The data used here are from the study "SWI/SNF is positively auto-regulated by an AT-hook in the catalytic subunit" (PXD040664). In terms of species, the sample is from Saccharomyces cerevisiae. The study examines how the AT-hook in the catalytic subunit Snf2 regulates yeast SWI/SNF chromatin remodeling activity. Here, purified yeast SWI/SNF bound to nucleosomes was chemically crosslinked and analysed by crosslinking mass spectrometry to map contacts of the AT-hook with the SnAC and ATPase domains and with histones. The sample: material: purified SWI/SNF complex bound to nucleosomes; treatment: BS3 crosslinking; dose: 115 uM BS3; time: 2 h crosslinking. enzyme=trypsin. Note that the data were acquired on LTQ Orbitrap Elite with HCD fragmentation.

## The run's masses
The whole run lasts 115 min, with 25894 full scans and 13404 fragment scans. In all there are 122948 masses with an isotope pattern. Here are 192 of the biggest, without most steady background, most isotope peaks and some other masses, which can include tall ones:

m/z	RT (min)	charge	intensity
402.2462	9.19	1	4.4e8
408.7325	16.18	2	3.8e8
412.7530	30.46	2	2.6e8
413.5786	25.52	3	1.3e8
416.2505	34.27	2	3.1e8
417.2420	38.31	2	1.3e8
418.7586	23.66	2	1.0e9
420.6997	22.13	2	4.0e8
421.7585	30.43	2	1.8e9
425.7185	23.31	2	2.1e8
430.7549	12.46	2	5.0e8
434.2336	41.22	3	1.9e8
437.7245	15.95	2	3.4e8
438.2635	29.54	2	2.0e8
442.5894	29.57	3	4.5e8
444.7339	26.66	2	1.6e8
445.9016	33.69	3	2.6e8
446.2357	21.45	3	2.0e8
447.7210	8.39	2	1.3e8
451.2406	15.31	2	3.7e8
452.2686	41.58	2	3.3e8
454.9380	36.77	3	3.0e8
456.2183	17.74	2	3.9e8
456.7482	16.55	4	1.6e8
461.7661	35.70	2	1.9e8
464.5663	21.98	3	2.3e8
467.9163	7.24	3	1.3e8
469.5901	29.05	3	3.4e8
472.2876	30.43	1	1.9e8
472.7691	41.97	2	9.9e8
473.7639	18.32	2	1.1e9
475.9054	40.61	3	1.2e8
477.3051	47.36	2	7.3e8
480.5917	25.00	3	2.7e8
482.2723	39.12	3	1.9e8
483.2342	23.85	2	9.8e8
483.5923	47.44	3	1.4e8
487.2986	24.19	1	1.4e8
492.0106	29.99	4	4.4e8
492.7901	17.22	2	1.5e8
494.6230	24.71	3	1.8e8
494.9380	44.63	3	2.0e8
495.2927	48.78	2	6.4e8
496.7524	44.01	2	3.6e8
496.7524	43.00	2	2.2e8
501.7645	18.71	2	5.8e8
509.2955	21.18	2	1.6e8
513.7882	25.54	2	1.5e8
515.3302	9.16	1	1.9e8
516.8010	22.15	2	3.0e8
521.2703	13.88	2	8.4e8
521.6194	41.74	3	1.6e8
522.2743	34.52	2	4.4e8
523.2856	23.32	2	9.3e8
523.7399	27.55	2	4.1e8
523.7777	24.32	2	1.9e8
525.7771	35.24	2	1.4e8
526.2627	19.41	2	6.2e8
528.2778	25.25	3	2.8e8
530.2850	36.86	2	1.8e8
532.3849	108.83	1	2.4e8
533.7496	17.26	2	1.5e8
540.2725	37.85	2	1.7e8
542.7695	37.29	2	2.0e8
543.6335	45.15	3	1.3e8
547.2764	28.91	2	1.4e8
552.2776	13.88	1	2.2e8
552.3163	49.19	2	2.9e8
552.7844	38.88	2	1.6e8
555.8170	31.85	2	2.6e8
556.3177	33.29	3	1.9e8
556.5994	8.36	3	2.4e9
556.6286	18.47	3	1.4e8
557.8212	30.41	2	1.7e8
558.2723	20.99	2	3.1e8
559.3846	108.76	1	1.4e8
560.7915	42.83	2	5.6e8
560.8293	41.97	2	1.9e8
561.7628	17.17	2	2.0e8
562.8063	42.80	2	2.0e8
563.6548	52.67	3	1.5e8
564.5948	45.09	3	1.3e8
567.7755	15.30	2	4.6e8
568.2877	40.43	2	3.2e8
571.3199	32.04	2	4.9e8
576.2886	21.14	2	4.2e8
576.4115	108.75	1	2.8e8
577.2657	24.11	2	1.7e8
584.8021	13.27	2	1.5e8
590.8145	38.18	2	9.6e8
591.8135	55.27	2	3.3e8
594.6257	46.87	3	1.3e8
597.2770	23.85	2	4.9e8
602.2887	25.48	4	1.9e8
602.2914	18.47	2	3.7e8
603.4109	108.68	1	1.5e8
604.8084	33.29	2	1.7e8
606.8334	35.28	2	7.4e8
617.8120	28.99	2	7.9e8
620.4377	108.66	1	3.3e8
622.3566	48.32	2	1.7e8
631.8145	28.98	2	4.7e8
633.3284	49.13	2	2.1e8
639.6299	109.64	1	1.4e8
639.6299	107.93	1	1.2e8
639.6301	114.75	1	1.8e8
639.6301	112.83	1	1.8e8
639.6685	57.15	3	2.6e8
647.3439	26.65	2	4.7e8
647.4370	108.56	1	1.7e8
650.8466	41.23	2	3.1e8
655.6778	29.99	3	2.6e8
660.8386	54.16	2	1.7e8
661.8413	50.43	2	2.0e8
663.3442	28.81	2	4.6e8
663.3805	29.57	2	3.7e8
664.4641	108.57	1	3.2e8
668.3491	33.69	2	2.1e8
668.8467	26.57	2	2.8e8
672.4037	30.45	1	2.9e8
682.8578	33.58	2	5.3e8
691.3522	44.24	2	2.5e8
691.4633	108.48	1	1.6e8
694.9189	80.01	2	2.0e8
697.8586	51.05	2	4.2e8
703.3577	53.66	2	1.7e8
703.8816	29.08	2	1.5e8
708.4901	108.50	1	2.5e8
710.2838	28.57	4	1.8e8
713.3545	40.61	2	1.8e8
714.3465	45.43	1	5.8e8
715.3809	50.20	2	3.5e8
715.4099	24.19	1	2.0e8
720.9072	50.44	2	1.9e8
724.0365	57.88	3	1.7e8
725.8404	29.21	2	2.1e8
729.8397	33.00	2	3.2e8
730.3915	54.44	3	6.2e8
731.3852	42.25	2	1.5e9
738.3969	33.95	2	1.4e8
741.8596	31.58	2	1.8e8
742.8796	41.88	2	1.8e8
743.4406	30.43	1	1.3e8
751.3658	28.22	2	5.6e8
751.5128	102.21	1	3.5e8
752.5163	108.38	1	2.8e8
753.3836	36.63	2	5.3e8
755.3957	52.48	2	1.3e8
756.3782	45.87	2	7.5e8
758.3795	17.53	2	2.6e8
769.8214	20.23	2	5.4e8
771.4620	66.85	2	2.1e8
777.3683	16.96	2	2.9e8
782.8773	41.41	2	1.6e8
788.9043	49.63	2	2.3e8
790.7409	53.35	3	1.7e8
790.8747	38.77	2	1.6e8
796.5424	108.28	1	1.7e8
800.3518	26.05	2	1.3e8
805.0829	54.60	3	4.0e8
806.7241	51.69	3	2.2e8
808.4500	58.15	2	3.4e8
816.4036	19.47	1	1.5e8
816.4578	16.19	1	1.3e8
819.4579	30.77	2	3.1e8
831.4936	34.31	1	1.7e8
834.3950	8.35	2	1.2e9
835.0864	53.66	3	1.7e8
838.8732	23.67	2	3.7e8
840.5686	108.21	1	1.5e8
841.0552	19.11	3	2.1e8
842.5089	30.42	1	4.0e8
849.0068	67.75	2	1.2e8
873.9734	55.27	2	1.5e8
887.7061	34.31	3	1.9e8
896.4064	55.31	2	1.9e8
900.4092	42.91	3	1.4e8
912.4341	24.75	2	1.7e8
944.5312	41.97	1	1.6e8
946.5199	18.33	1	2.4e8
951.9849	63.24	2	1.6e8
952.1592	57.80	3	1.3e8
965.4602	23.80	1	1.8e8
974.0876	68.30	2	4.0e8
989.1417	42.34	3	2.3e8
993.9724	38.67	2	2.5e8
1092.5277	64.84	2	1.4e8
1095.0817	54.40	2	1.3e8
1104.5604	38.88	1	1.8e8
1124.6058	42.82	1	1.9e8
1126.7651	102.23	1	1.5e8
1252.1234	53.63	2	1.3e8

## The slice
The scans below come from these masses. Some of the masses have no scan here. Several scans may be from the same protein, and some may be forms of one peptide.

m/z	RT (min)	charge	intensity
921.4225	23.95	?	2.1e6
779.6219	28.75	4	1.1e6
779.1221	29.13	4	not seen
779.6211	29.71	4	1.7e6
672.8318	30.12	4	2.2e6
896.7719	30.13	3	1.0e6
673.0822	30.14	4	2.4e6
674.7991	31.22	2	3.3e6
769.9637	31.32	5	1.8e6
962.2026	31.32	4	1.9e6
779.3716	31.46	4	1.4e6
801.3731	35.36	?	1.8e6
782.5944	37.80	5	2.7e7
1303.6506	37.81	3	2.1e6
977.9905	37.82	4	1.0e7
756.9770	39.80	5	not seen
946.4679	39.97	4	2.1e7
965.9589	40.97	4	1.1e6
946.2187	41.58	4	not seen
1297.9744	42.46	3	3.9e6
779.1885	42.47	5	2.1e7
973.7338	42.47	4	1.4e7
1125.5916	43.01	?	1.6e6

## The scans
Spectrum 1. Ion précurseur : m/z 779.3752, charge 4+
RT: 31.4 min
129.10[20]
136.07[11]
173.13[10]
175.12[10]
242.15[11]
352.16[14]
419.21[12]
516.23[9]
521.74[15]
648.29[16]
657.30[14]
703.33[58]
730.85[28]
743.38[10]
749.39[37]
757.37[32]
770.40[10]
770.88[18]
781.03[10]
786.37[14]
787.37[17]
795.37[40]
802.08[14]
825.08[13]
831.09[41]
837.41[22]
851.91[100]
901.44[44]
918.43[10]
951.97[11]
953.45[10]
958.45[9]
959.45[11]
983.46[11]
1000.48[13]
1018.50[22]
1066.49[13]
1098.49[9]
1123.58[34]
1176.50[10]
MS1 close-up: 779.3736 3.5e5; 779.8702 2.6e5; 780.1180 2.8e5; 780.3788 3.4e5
Hits: {"IQKEEEPEN[Deamidated]NTVIEGVKEESQPDENTK": "70%", "IQKEEEPENN[Deamidated]TVIEGVKEESQPDENTK": "15%", "none of these": "15%"}
Positional isomers that this scan does not fully resolve.
From: SWI/SNF complex subunit SWI3 (SWI3, P32591)
Labelled peaks for the leading candidate: y1-H2O+ at 129.10 | b2+ at 242.15 | y6++ at 352.16 | b7-NH3++ at 419.21 | internal KEEE at 516.23 | b11-H2O++ at 648.29 | b11++ at 657.30 | y6+ at 703.33 | y13++ at 730.85 | b6+ at 757.37 | y14-H2O++ at 786.37 | y14++ at 795.37 | y15++ at 851.91 | y16++ at 901.44 | y17++ at 951.97 | y25+++ at 958.45 | b8+ at 983.46 | y18-NH3++ at 1000.48 | y19++ at 1066.49 | b9+ at 1098.49 | y10+ at 1176.50

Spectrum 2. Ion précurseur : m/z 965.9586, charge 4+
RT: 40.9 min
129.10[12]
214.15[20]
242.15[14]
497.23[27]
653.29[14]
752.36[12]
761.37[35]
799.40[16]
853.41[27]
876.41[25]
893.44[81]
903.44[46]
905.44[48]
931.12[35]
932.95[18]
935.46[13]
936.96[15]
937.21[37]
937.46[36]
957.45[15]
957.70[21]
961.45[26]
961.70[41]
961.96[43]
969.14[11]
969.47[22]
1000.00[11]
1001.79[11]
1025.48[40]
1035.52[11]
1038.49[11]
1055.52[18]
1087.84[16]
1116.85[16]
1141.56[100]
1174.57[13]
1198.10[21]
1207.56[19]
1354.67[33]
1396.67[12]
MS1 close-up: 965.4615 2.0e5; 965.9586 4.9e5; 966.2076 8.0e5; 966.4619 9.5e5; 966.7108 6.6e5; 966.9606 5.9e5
Hits: {"QLGNTSSVANT[Phospho]PSEIPDAHKAEQEDIIEKTESVDK": "35%", "QLGNTSS[Phospho]VANTPSEIPDAHKAEQEDIIEKTESVDK": "25%", "QLGNTS[Phospho]SVANTPSEIPDAHKAEQEDIIEKTESVDK": "20%", "none of these": "20%"}
Positional isomers that this scan does not fully resolve.
From: SWI/SNF complex subunit SWI3 (SWI3, P32591), if the peptide is right
Labelled peaks for the leading candidate: y1-H2O+ at 129.10 | a2+ at 214.15 | b2+ at 242.15 | b5-NH3+ at 497.23 | y20+++ at 761.37 | y24+++ at 903.44 | y8+ at 935.46 | precursor-H2O++++ at 961.45 | precursor-NH3++++ at 961.70 | precursor-NH3++++ 13C at 961.96 | y17++ at 1000.00 | y26+++ at 1001.79 | y27+++ at 1025.48 | y18++ at 1035.52 | b11-H3PO4+ at 1055.52 | y20++ at 1141.56 | y21++ at 1198.10 | y24++ at 1354.67

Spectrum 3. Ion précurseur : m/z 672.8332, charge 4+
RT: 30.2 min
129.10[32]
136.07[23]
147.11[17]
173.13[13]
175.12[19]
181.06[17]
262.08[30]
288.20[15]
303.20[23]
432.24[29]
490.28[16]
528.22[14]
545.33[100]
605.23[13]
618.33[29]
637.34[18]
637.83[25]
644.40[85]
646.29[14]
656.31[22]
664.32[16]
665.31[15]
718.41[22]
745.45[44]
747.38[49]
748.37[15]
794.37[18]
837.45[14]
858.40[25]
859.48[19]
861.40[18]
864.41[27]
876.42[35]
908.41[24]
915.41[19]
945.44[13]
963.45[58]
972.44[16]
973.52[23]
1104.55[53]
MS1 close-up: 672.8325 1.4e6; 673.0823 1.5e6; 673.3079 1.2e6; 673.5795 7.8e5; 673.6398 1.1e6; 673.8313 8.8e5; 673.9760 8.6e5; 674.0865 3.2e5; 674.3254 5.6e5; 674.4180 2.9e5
Hits: {"NM[Oxidation]EDVKIQKEEEPENNTVIEGVK": "90%"}
From: SWI/SNF complex subunit SWI3 (SWI3, P32591)
Labelled peaks: y1-H2O+ at 129.10 | y1+ at 147.11 | b2+ at 262.08 | y3+ at 303.20 | y4+ at 432.24 | y5+ at 545.33 | b5+ at 605.23 | y6+ at 644.40 | y7+ at 745.45 | b14++ at 858.40 | b15++ at 915.41 | b16++ at 972.44 | y9+ at 973.52

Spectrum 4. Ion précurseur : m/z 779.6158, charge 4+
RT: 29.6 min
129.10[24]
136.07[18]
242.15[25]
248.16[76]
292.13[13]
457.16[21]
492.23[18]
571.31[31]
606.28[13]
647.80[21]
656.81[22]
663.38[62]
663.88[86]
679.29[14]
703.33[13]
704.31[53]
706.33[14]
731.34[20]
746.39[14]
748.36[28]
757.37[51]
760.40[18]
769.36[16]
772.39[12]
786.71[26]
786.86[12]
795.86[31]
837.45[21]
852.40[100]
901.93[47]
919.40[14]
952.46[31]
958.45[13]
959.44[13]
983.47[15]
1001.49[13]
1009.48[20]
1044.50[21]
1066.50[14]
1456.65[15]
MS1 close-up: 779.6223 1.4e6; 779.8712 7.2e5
Hits: {"IQKEEEPENNTVIEGVKEESQPDEN[Deamidated]TK with an M+1 precursor": "90%"}
From: SWI/SNF complex subunit SWI3 (SWI3, P32591)
Labelled peaks: y1-H2O+ at 129.10 | b2+ at 242.15 | y2+ at 248.16 | internal PDEN[Deamidated] at 457.16 | y4+ at 492.23 | b10++ at 606.28 | b11-H2O++ at 647.80 | b11++ at 656.81 | y6+ at 704.31 | y13++ at 731.34 | b6+ at 757.37 | y21+++ at 786.71 | y14-H2O++ at 786.86 | y14++ at 795.86 | y15++ at 852.40 | y16++ at 901.93 | y8+ at 919.40 | y17++ at 952.46 | y25+++ at 958.45 | b8+ at 983.47 | y18++ at 1009.48 | y19++ at 1066.50

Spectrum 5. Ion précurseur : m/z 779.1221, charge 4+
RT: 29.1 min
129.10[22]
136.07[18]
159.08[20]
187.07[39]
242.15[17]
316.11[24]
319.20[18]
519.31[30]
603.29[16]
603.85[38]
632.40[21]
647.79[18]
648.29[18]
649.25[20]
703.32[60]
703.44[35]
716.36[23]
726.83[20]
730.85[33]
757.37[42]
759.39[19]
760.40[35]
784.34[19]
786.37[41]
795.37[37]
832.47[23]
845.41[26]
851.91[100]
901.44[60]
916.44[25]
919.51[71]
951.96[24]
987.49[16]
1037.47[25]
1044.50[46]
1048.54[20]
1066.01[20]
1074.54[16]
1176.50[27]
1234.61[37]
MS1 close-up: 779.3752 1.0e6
Hits: {"IQKEEEPENNTVIEGVKEESQPDENTK": "90%"}
From: SWI/SNF complex subunit SWI3 (SWI3, P32591)
Labelled peaks: y1-H2O+ at 129.10 | internal EG-CO at 159.08 | internal EG at 187.07 | b2+ at 242.15 | b11-H2O++ at 647.79 | b11-NH3++ at 648.29 | y6+ at 703.32 | y13++ at 730.85 | b6+ at 757.37 | y21+++ at 786.37 | y14++ at 795.37 | y15++ at 851.91 | y16++ at 901.44 | y17++ at 951.96 | y19++ at 1066.01 | y10+ at 1176.50

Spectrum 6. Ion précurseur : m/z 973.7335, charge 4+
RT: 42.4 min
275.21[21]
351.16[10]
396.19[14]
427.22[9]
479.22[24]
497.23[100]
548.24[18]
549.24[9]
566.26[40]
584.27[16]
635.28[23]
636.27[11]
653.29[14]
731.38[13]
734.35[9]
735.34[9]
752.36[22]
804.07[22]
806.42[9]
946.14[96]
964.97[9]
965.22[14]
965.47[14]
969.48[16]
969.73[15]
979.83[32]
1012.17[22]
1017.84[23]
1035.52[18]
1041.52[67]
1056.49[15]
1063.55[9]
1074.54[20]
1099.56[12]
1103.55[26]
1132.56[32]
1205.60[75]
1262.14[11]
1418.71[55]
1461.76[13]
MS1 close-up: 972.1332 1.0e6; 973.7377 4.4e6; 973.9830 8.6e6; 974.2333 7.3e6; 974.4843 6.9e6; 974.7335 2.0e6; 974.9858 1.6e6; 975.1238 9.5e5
Hits: {"[Gln->pyro-Glu]-QLGNTSSVANTPSEIPDAHKAEQEDIIEKTESVDKK": "90%"}
From: SWI/SNF complex subunit SWI3 (SWI3, P32591)
Labelled peaks: y2+ at 275.21 | b4+ at 396.19 | internal PSEI at 427.22 | b5-H2O+ at 479.22 | b5+ at 497.23 | b6-H2O+ at 566.26 | b6+ at 584.27 | b7-H2O+ at 653.29 | b8-H2O+ at 752.36 | y21+++ at 804.07 | y7+ at 806.42 | y25+++ at 946.14 | precursor-NH3++++ at 969.48 | precursor-NH3++++ 13C at 969.73 | y26+++ at 979.83 | y27+++ at 1017.84 | y28+++ at 1041.52 | b11+ at 1056.49 | y9+ at 1063.55 | y29+++ at 1074.54 | y19++ at 1099.56 | y30+++ at 1103.55 | y31+++ at 1132.56 | y21++ at 1205.60 | y22++ at 1262.14 | y25++ at 1418.71

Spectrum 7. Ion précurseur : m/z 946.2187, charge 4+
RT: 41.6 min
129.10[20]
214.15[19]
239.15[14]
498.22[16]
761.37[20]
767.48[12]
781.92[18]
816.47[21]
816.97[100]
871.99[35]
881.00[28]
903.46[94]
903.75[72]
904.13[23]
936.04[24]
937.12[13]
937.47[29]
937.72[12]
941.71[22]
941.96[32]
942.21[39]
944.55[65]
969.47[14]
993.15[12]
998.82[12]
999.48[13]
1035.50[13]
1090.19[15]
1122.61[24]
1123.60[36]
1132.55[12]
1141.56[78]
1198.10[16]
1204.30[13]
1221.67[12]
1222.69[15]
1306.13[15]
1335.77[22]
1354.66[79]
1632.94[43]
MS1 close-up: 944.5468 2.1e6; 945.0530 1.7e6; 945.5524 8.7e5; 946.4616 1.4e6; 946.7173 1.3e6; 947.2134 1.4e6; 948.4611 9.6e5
Hits: {"QLGNTSSVANTPSEIPDAHKAEQEDIIEKTESVDK with an M+1 precursor": "25%", "QLGN[Deamidated]TSSVANTPSEIPDAHKAEQEDIIEKTESVDK": "20%", "Q[Deamidated]LGNTSSVANTPSEIPDAHKAEQEDIIEKTESVDK": "5%", "none of these": "50%"}
From: SWI/SNF complex subunit SWI3 (SWI3, P32591), if the peptide is right
Labelled peaks for the leading candidate: y1-H2O+ at 129.10 | a2+ at 214.15 | y20+++ at 761.37 | y24+++ at 903.46 | y25+++ at 937.12 | precursor-NH3++++ at 941.71 | precursor-NH3++++ 13C at 941.96 | precursor-NH3++++ 13C2 at 942.21 | y27+++ at 998.82 | y18++ at 1035.50 | y20-H2O++ at 1132.55 | y20++ at 1141.56 | y21++ at 1198.10 | y23++ at 1306.13 | y24++ at 1354.66

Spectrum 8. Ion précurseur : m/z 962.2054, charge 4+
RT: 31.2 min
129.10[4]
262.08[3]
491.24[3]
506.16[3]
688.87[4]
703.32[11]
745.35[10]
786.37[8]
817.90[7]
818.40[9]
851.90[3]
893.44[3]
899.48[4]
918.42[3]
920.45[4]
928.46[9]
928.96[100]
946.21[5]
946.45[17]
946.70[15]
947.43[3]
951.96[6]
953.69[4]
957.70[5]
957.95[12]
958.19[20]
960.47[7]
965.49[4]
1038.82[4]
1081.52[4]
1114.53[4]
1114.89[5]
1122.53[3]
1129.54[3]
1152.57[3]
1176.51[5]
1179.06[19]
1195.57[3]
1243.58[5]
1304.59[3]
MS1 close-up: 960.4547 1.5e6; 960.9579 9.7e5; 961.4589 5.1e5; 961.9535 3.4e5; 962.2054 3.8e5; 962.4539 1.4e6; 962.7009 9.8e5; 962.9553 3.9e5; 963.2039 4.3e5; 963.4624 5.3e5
Against scan 5, this peptide measures about 732.33 Da heavier. Shared peaks include that scan's y6+, y10+, y15++, y17++ and y21+++.
Hits: {"NM[Oxidation]EDVKIQKEEEPENNTVIEGVKEESQPDENTK": "90%"}
From: SWI/SNF complex subunit SWI3 (SWI3, P32591)
Labelled peaks: y1-H2O+ at 129.10 | b2+ at 262.08 | y4+ at 491.24 | b4+ at 506.16 | y6+ at 703.32 | b12++ at 745.35 | y21+++ at 786.37 | y15++ at 851.90 | y8+ at 918.42 | y17++ at 951.96 | precursor-H2O++++ at 957.70 | precursor-NH3++++ at 957.95 | precursor-NH3++++ 13C at 958.19 | y30+++ at 1152.57 | y10+ at 1176.51 | y21++ at 1179.06 | y31+++ at 1195.57 | y22++ at 1243.58 | y11+ at 1304.59

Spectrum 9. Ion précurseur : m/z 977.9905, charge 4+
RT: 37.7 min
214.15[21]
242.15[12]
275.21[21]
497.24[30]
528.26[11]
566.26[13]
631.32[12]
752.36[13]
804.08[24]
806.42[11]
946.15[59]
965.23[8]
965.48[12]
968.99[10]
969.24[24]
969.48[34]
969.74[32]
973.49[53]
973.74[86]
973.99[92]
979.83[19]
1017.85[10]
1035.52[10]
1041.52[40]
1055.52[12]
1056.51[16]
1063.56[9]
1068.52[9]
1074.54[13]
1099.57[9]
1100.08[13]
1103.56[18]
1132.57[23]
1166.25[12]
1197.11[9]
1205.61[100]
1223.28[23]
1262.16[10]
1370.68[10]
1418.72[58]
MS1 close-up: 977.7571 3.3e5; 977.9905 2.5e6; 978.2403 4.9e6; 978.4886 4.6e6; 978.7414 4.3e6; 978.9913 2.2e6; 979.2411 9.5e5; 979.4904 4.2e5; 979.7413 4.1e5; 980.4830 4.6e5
Relative to scan 6, this peptide measures about 17.03 Da heavier. The peaks in common include scan 6's y25++, y25+++, y26+++, y27+++, y28+++, y29+++, y30+++ and y31+++.
Hits: {"QLGNTSSVANTPSEIPDAHKAEQEDIIEKTESVDKK": "90%"}
From: SWI/SNF complex subunit SWI3 (SWI3, P32591)
Labelled peaks: a2+ at 214.15 | b2+ at 242.15 | y2+ at 275.21 | b5-NH3+ at 497.24 | y21+++ at 804.08 | y7+ at 806.42 | y25+++ at 946.15 | precursor-H2O++++ at 973.49 | precursor-NH3++++ at 973.74 | precursor-NH3++++ 13C at 973.99 | y26+++ at 979.83 | y27+++ at 1017.85 | y28+++ at 1041.52 | b11-H2O+ at 1055.52 | b11-NH3+ at 1056.51 | y9+ at 1063.56 | y29+++ at 1074.54 | y19++ at 1099.57 | y19++ 13C at 1100.08 | y30+++ at 1103.56 | y31+++ at 1132.57 | y32+++ at 1166.25 | y21-NH3++ at 1197.11 | y21++ at 1205.61 | y34+++ at 1223.28 | y22++ at 1262.16 | y25++ at 1418.72

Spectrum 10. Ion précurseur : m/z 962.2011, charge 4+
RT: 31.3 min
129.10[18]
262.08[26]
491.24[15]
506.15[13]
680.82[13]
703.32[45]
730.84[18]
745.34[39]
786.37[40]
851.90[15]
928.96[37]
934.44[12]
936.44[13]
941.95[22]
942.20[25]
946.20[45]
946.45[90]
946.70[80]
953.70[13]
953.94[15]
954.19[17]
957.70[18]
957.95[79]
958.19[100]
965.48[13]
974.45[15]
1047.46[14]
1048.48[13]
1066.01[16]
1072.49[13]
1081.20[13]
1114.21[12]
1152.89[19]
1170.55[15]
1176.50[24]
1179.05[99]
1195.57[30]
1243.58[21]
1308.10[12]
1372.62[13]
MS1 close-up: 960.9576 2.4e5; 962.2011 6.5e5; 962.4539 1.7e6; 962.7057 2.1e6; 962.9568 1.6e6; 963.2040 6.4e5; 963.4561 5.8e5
The same precursor as scan 8 and at about the same time. The peaks in common include that scan's y4+, y6+, y10+, y15++, y21++, y21+++, y22++ and y31+++.
Hits: {"NM[Oxidation]EDVKIQKEEEPENNTVIEGVKEESQPDENTK": "90%"}
From: SWI/SNF complex subunit SWI3 (SWI3, P32591)
Labelled peaks: y1-H2O+ at 129.10 | b2+ at 262.08 | y4+ at 491.24 | b4+ at 506.15 | b11++ at 680.82 | y6+ at 703.32 | y13++ at 730.84 | b12++ at 745.34 | y21+++ at 786.37 | y15++ at 851.90 | precursor-CH4SO++++ at 946.20 | precursor-CH4SO++++ 13C at 946.45 | precursor-CH4SO++++ 13C2 at 946.70 | precursor-H2O++++ at 957.70 | precursor-NH3++++ at 957.95 | precursor-NH3++++ 13C at 958.19 | b8+ at 974.45 | y9+ at 1047.46 | b27+++ at 1048.48 | y19++ at 1066.01 | b18++ at 1072.49 | y28+++ at 1081.20 | y29+++ at 1114.21 | y21-NH3++ at 1170.55 | y10+ at 1176.50 | y21++ at 1179.05 | y31+++ at 1195.57 | y22++ at 1243.58 | y23++ at 1308.10 | y24++ at 1372.62

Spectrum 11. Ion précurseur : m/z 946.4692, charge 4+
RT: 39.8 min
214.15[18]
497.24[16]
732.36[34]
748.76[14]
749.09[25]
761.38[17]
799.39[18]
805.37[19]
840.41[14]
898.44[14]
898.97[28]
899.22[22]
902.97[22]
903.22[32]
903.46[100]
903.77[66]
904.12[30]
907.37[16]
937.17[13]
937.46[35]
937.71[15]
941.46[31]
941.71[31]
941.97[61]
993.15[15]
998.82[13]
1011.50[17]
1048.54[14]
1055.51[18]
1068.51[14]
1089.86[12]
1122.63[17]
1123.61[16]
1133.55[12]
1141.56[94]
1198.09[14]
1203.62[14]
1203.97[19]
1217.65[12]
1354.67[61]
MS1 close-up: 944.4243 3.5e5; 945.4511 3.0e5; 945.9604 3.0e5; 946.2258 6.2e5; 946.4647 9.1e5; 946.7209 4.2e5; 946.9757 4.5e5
Hits: {"QLGNTSSVANTPSEIPDAHKAEQEDIIEKTESVDK with an M+2 precursor": "55%", "none of these": "45%"}
From: SWI/SNF complex subunit SWI3 (SWI3, P32591), if the peptide is right
Labelled peaks: a2+ at 214.15 | b5-NH3+ at 497.24 | y20+++ at 761.38 | b9-H2O+ at 840.41 | y24+++ at 903.46 | precursor-H2O++++ at 941.46 | precursor-NH3++++ at 941.71 | precursor-NH3++++ 13C at 941.97 | y27+++ at 998.82 | y9+ at 1048.54 | b11-H2O+ at 1055.51 | y30+++ at 1089.86 | y20++ at 1141.56 | y21++ at 1198.09 | y24++ at 1354.67

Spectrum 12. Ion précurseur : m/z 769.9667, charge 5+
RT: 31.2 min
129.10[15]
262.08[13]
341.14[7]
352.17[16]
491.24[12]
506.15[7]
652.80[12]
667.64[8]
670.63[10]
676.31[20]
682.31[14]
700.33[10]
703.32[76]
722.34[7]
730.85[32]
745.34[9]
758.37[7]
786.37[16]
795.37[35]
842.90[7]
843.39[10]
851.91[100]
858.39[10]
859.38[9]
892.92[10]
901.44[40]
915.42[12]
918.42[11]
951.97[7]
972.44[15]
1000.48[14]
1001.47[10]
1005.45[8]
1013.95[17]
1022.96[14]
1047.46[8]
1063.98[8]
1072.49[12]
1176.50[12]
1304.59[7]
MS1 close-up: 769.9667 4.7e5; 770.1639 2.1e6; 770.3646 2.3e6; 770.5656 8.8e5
The same neutral mass as scan 8, at another charge and at about the same time. The peaks in common include scan 8's y4+, y6+, y8+, y10+, y11+, y15++, y17++ and y21+++.
Hits: {"NM[Oxidation]EDVKIQKEEEPENNTVIEGVKEESQPDENTK": "99%"}
From: SWI/SNF complex subunit SWI3 (SWI3, P32591)
Labelled peaks: y1-H2O+ at 129.10 | b2+ at 262.08 | internal PEN at 341.14 | y6++ at 352.17 | y4+ at 491.24 | b4+ at 506.15 | y11++ at 652.80 | b17+++ at 682.31 | y6+ at 703.32 | y13-NH3++ at 722.34 | y13++ at 730.85 | b12++ at 745.34 | y21+++ at 786.37 | y14++ at 795.37 | y15-H2O++ at 842.90 | y15-NH3++ at 843.39 | y15++ at 851.91 | b14++ at 858.39 | y16-NH3++ at 892.92 | y16++ at 901.44 | b15++ at 915.42 | y8+ at 918.42 | y17++ at 951.97 | b16++ at 972.44 | y18-NH3++ at 1000.48 | b17-H2O++ at 1013.95 | b17++ at 1022.96 | y9+ at 1047.46 | b18-NH3++ at 1063.98 | b18++ at 1072.49 | y10+ at 1176.50 | y11+ at 1304.59

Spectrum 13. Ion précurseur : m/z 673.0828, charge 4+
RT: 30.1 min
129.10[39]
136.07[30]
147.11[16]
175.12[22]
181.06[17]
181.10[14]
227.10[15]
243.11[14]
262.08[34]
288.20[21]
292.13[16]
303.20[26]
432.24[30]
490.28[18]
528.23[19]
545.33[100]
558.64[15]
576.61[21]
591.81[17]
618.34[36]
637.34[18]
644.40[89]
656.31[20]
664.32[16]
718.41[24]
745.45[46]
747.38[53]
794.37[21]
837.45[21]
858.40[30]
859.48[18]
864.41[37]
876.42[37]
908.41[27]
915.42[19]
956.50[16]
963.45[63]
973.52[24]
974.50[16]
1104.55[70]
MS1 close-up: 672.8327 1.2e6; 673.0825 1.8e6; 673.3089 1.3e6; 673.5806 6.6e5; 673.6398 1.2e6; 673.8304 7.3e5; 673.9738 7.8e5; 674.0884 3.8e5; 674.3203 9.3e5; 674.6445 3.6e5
Hits: {"NM[Oxidation]EDVKIQKEEEPENNTVIEGVK with an M+1 precursor": "90%"}
From: SWI/SNF complex subunit SWI3 (SWI3, P32591)
Labelled peaks: y1-H2O+ at 129.10 | y1+ at 147.11 | b2+ at 262.08 | y3+ at 303.20 | y4+ at 432.24 | y5+ at 545.33 | y11-NH3++ at 591.81 | y6+ at 644.40 | y7+ at 745.45 | b14++ at 858.40 | y8+ at 859.48 | b15++ at 915.42 | y9-NH3+ at 956.50 | y9+ at 973.52

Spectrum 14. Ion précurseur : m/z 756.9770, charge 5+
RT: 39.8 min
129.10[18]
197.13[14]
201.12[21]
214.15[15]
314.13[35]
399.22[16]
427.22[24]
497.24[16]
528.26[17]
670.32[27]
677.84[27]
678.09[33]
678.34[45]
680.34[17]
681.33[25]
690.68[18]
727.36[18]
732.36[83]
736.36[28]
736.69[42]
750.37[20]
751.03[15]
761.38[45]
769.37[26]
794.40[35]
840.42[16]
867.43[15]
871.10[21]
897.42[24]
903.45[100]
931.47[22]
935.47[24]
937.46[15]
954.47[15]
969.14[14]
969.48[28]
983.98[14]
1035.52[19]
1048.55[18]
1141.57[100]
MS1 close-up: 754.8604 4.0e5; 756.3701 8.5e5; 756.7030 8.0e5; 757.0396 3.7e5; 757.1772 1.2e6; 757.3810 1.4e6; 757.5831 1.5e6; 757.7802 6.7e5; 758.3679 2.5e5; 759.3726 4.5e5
Compared with scan 9, the neutral mass is about 128.08 Da lighter. Shifted by that mass, divided by the ion's charge: scan 9's y7+ to 678.34 (y6+ here), y9+ to 935.47 (y8+ here), y19++ to 1035.52 (y18++ here), y21++ to 1141.57 (y20++ here), y21+++ to 761.38 (y20+++ here).
Hits: {"QLGNTSSVANTPSEIPDAHKAEQEDIIEKTESVDK": "90%"}
From: SWI/SNF complex subunit SWI3 (SWI3, P32591)
Labelled peaks: y1-H2O+ at 129.10 | a2+ at 214.15 | internal PSE at 314.13 | internal PSEI at 427.22 | b5-NH3+ at 497.24 | b7-H2O+ at 670.32 | y6+ at 678.34 | y18+++ at 690.68 | y20+++ at 761.38 | b9-H2O+ at 840.42 | y15++ at 867.43 | y23+++ at 871.10 | y24+++ at 903.45 | y16++ at 931.47 | y8+ at 935.47 | b10-H2O+ at 954.47 | y18++ at 1035.52 | y9+ at 1048.55 | y20++ at 1141.57

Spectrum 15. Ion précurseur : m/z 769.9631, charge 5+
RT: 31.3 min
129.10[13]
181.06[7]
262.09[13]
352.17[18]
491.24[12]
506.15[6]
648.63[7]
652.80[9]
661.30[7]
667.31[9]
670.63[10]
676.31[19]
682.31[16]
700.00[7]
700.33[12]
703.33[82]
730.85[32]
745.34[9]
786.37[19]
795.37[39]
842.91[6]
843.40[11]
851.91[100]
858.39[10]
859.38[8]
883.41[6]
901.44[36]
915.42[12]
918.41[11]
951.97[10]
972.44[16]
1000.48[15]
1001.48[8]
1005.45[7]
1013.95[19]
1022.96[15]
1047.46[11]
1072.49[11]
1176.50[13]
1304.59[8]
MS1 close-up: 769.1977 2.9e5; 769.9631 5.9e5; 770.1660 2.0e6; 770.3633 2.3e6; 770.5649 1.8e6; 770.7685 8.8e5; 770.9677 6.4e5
Same neutral mass as scan 10, at another charge and at about the same time. Recurring here: scan 10's b12++, b18++, y4+, y6+, y9+, y10+, y13++ and y15++.
Hits: {"NM[Oxidation]EDVKIQKEEEPENNTVIEGVKEESQPDENTK": "99%"}
From: SWI/SNF complex subunit SWI3 (SWI3, P32591)
Labelled peaks: y1-H2O+ at 129.10 | b2+ at 262.09 | y6++ at 352.17 | y4+ at 491.24 | b4+ at 506.15 | b16+++ at 648.63 | y11++ at 652.80 | b17+++ at 682.31 | y6+ at 703.33 | y13++ at 730.85 | b12++ at 745.34 | y14++ at 795.37 | y15-H2O++ at 842.91 | y15-NH3++ at 843.40 | y15++ at 851.91 | b14++ at 858.39 | y16++ at 901.44 | b15++ at 915.42 | y8+ at 918.41 | y17++ at 951.97 | b16++ at 972.44 | y18-NH3++ at 1000.48 | b17-H2O++ at 1013.95 | b17++ at 1022.96 | y9+ at 1047.46 | b18++ at 1072.49 | y10+ at 1176.50 | y11+ at 1304.59

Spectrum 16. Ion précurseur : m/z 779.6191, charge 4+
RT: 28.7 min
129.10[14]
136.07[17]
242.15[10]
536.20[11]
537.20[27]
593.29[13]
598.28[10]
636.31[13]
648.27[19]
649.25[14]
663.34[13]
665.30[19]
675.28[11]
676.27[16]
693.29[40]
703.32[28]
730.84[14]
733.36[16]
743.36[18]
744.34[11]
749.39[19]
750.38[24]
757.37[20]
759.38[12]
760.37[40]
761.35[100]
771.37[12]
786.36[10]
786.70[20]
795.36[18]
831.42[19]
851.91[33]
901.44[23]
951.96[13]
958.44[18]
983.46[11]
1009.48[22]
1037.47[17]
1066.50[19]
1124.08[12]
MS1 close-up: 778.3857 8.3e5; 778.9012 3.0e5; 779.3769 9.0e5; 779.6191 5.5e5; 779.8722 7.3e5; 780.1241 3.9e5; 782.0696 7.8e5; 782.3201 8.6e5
Hits: {"IQKEEEPENN[Deamidated]TVIEGVKEESQPDENTK with an M+1 precursor": "70%", "IQKEEEPEN[Deamidated]NTVIEGVKEESQPDENTK with an M+1 precursor": "10%", "IQKEEEPEN[Deamidated]N[Deamidated]TVIEGVKEESQPDENTK": "5%"}
The extra dalton could be deamidation or an isotope peak.
From: SWI/SNF complex subunit SWI3 (SWI3, P32591)
Labelled peaks for the leading candidate: y1-H2O+ at 129.10 | b2+ at 242.15 | y6+ at 703.32 | y13++ at 730.84 | b6+ at 757.37 | y14-H2O++ at 786.36 | y21+++ at 786.70 | y14++ at 795.36 | y15++ at 851.91 | y16++ at 901.44 | y17++ at 951.96 | y25+++ at 958.44 | b8+ at 983.46 | y18++ at 1009.48 | y19++ at 1066.50

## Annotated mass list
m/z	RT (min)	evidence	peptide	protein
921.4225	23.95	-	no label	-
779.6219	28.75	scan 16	IQKEEEPENN[Deamidated]TVIEGVKEESQPDENTK with an M+1 precursor (uncertain)	SWI3
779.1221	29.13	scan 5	IQKEEEPENNTVIEGVKEESQPDENTK	SWI3
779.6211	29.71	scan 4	IQKEEEPENNTVIEGVKEESQPDEN[Deamidated]TK with an M+1 precursor	SWI3
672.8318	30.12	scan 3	NM[Oxidation]EDVKIQKEEEPENNTVIEGVK	SWI3
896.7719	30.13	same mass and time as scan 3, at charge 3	NM[Oxidation]EDVKIQKEEEPENNTVIEGVK	SWI3
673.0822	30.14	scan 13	NM[Oxidation]EDVKIQKEEEPENNTVIEGVK with an M+1 precursor	SWI3
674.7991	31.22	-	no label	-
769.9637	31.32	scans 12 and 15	NM[Oxidation]EDVKIQKEEEPENNTVIEGVKEESQPDENTK	SWI3
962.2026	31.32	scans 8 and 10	NM[Oxidation]EDVKIQKEEEPENNTVIEGVKEESQPDENTK	SWI3
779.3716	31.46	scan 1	IQKEEEPEN[Deamidated]NTVIEGVKEESQPDENTK (site uncertain)	SWI3
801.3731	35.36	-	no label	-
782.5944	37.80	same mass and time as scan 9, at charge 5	QLGNTSSVANTPSEIPDAHKAEQEDIIEKTESVDKK	SWI3
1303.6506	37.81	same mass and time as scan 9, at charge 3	QLGNTSSVANTPSEIPDAHKAEQEDIIEKTESVDKK	SWI3
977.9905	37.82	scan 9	QLGNTSSVANTPSEIPDAHKAEQEDIIEKTESVDKK	SWI3
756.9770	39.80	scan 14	QLGNTSSVANTPSEIPDAHKAEQEDIIEKTESVDK	SWI3
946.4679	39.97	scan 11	QLGNTSSVANTPSEIPDAHKAEQEDIIEKTESVDK with an M+2 precursor (uncertain)	SWI3, if the peptide is right
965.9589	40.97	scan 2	QLGNTSSVANT[Phospho]PSEIPDAHKAEQEDIIEKTESVDK (only a guess)	SWI3, if the peptide is right
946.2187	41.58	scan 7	QLGNTSSVANTPSEIPDAHKAEQEDIIEKTESVDK with an M+1 precursor (only a guess)	SWI3, if the peptide is right
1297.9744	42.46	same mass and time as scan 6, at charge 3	[Gln->pyro-Glu]-QLGNTSSVANTPSEIPDAHKAEQEDIIEKTESVDKK	SWI3
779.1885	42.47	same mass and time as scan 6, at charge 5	[Gln->pyro-Glu]-QLGNTSSVANTPSEIPDAHKAEQEDIIEKTESVDKK	SWI3
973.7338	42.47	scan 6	[Gln->pyro-Glu]-QLGNTSSVANTPSEIPDAHKAEQEDIIEKTESVDKK	SWI3
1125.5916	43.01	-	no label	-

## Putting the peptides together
- Scans 1, 3, 4, 5, 6, 8, 9, 10, 12, 13, 14, 15 and 16: 5 peptides of SWI/SNF complex subunit SWI3 (SWI3, P32591). These scans cover residues 160-192 and 225-260 of its 825 residues. Scans 2, 7 and 11 may belong here too.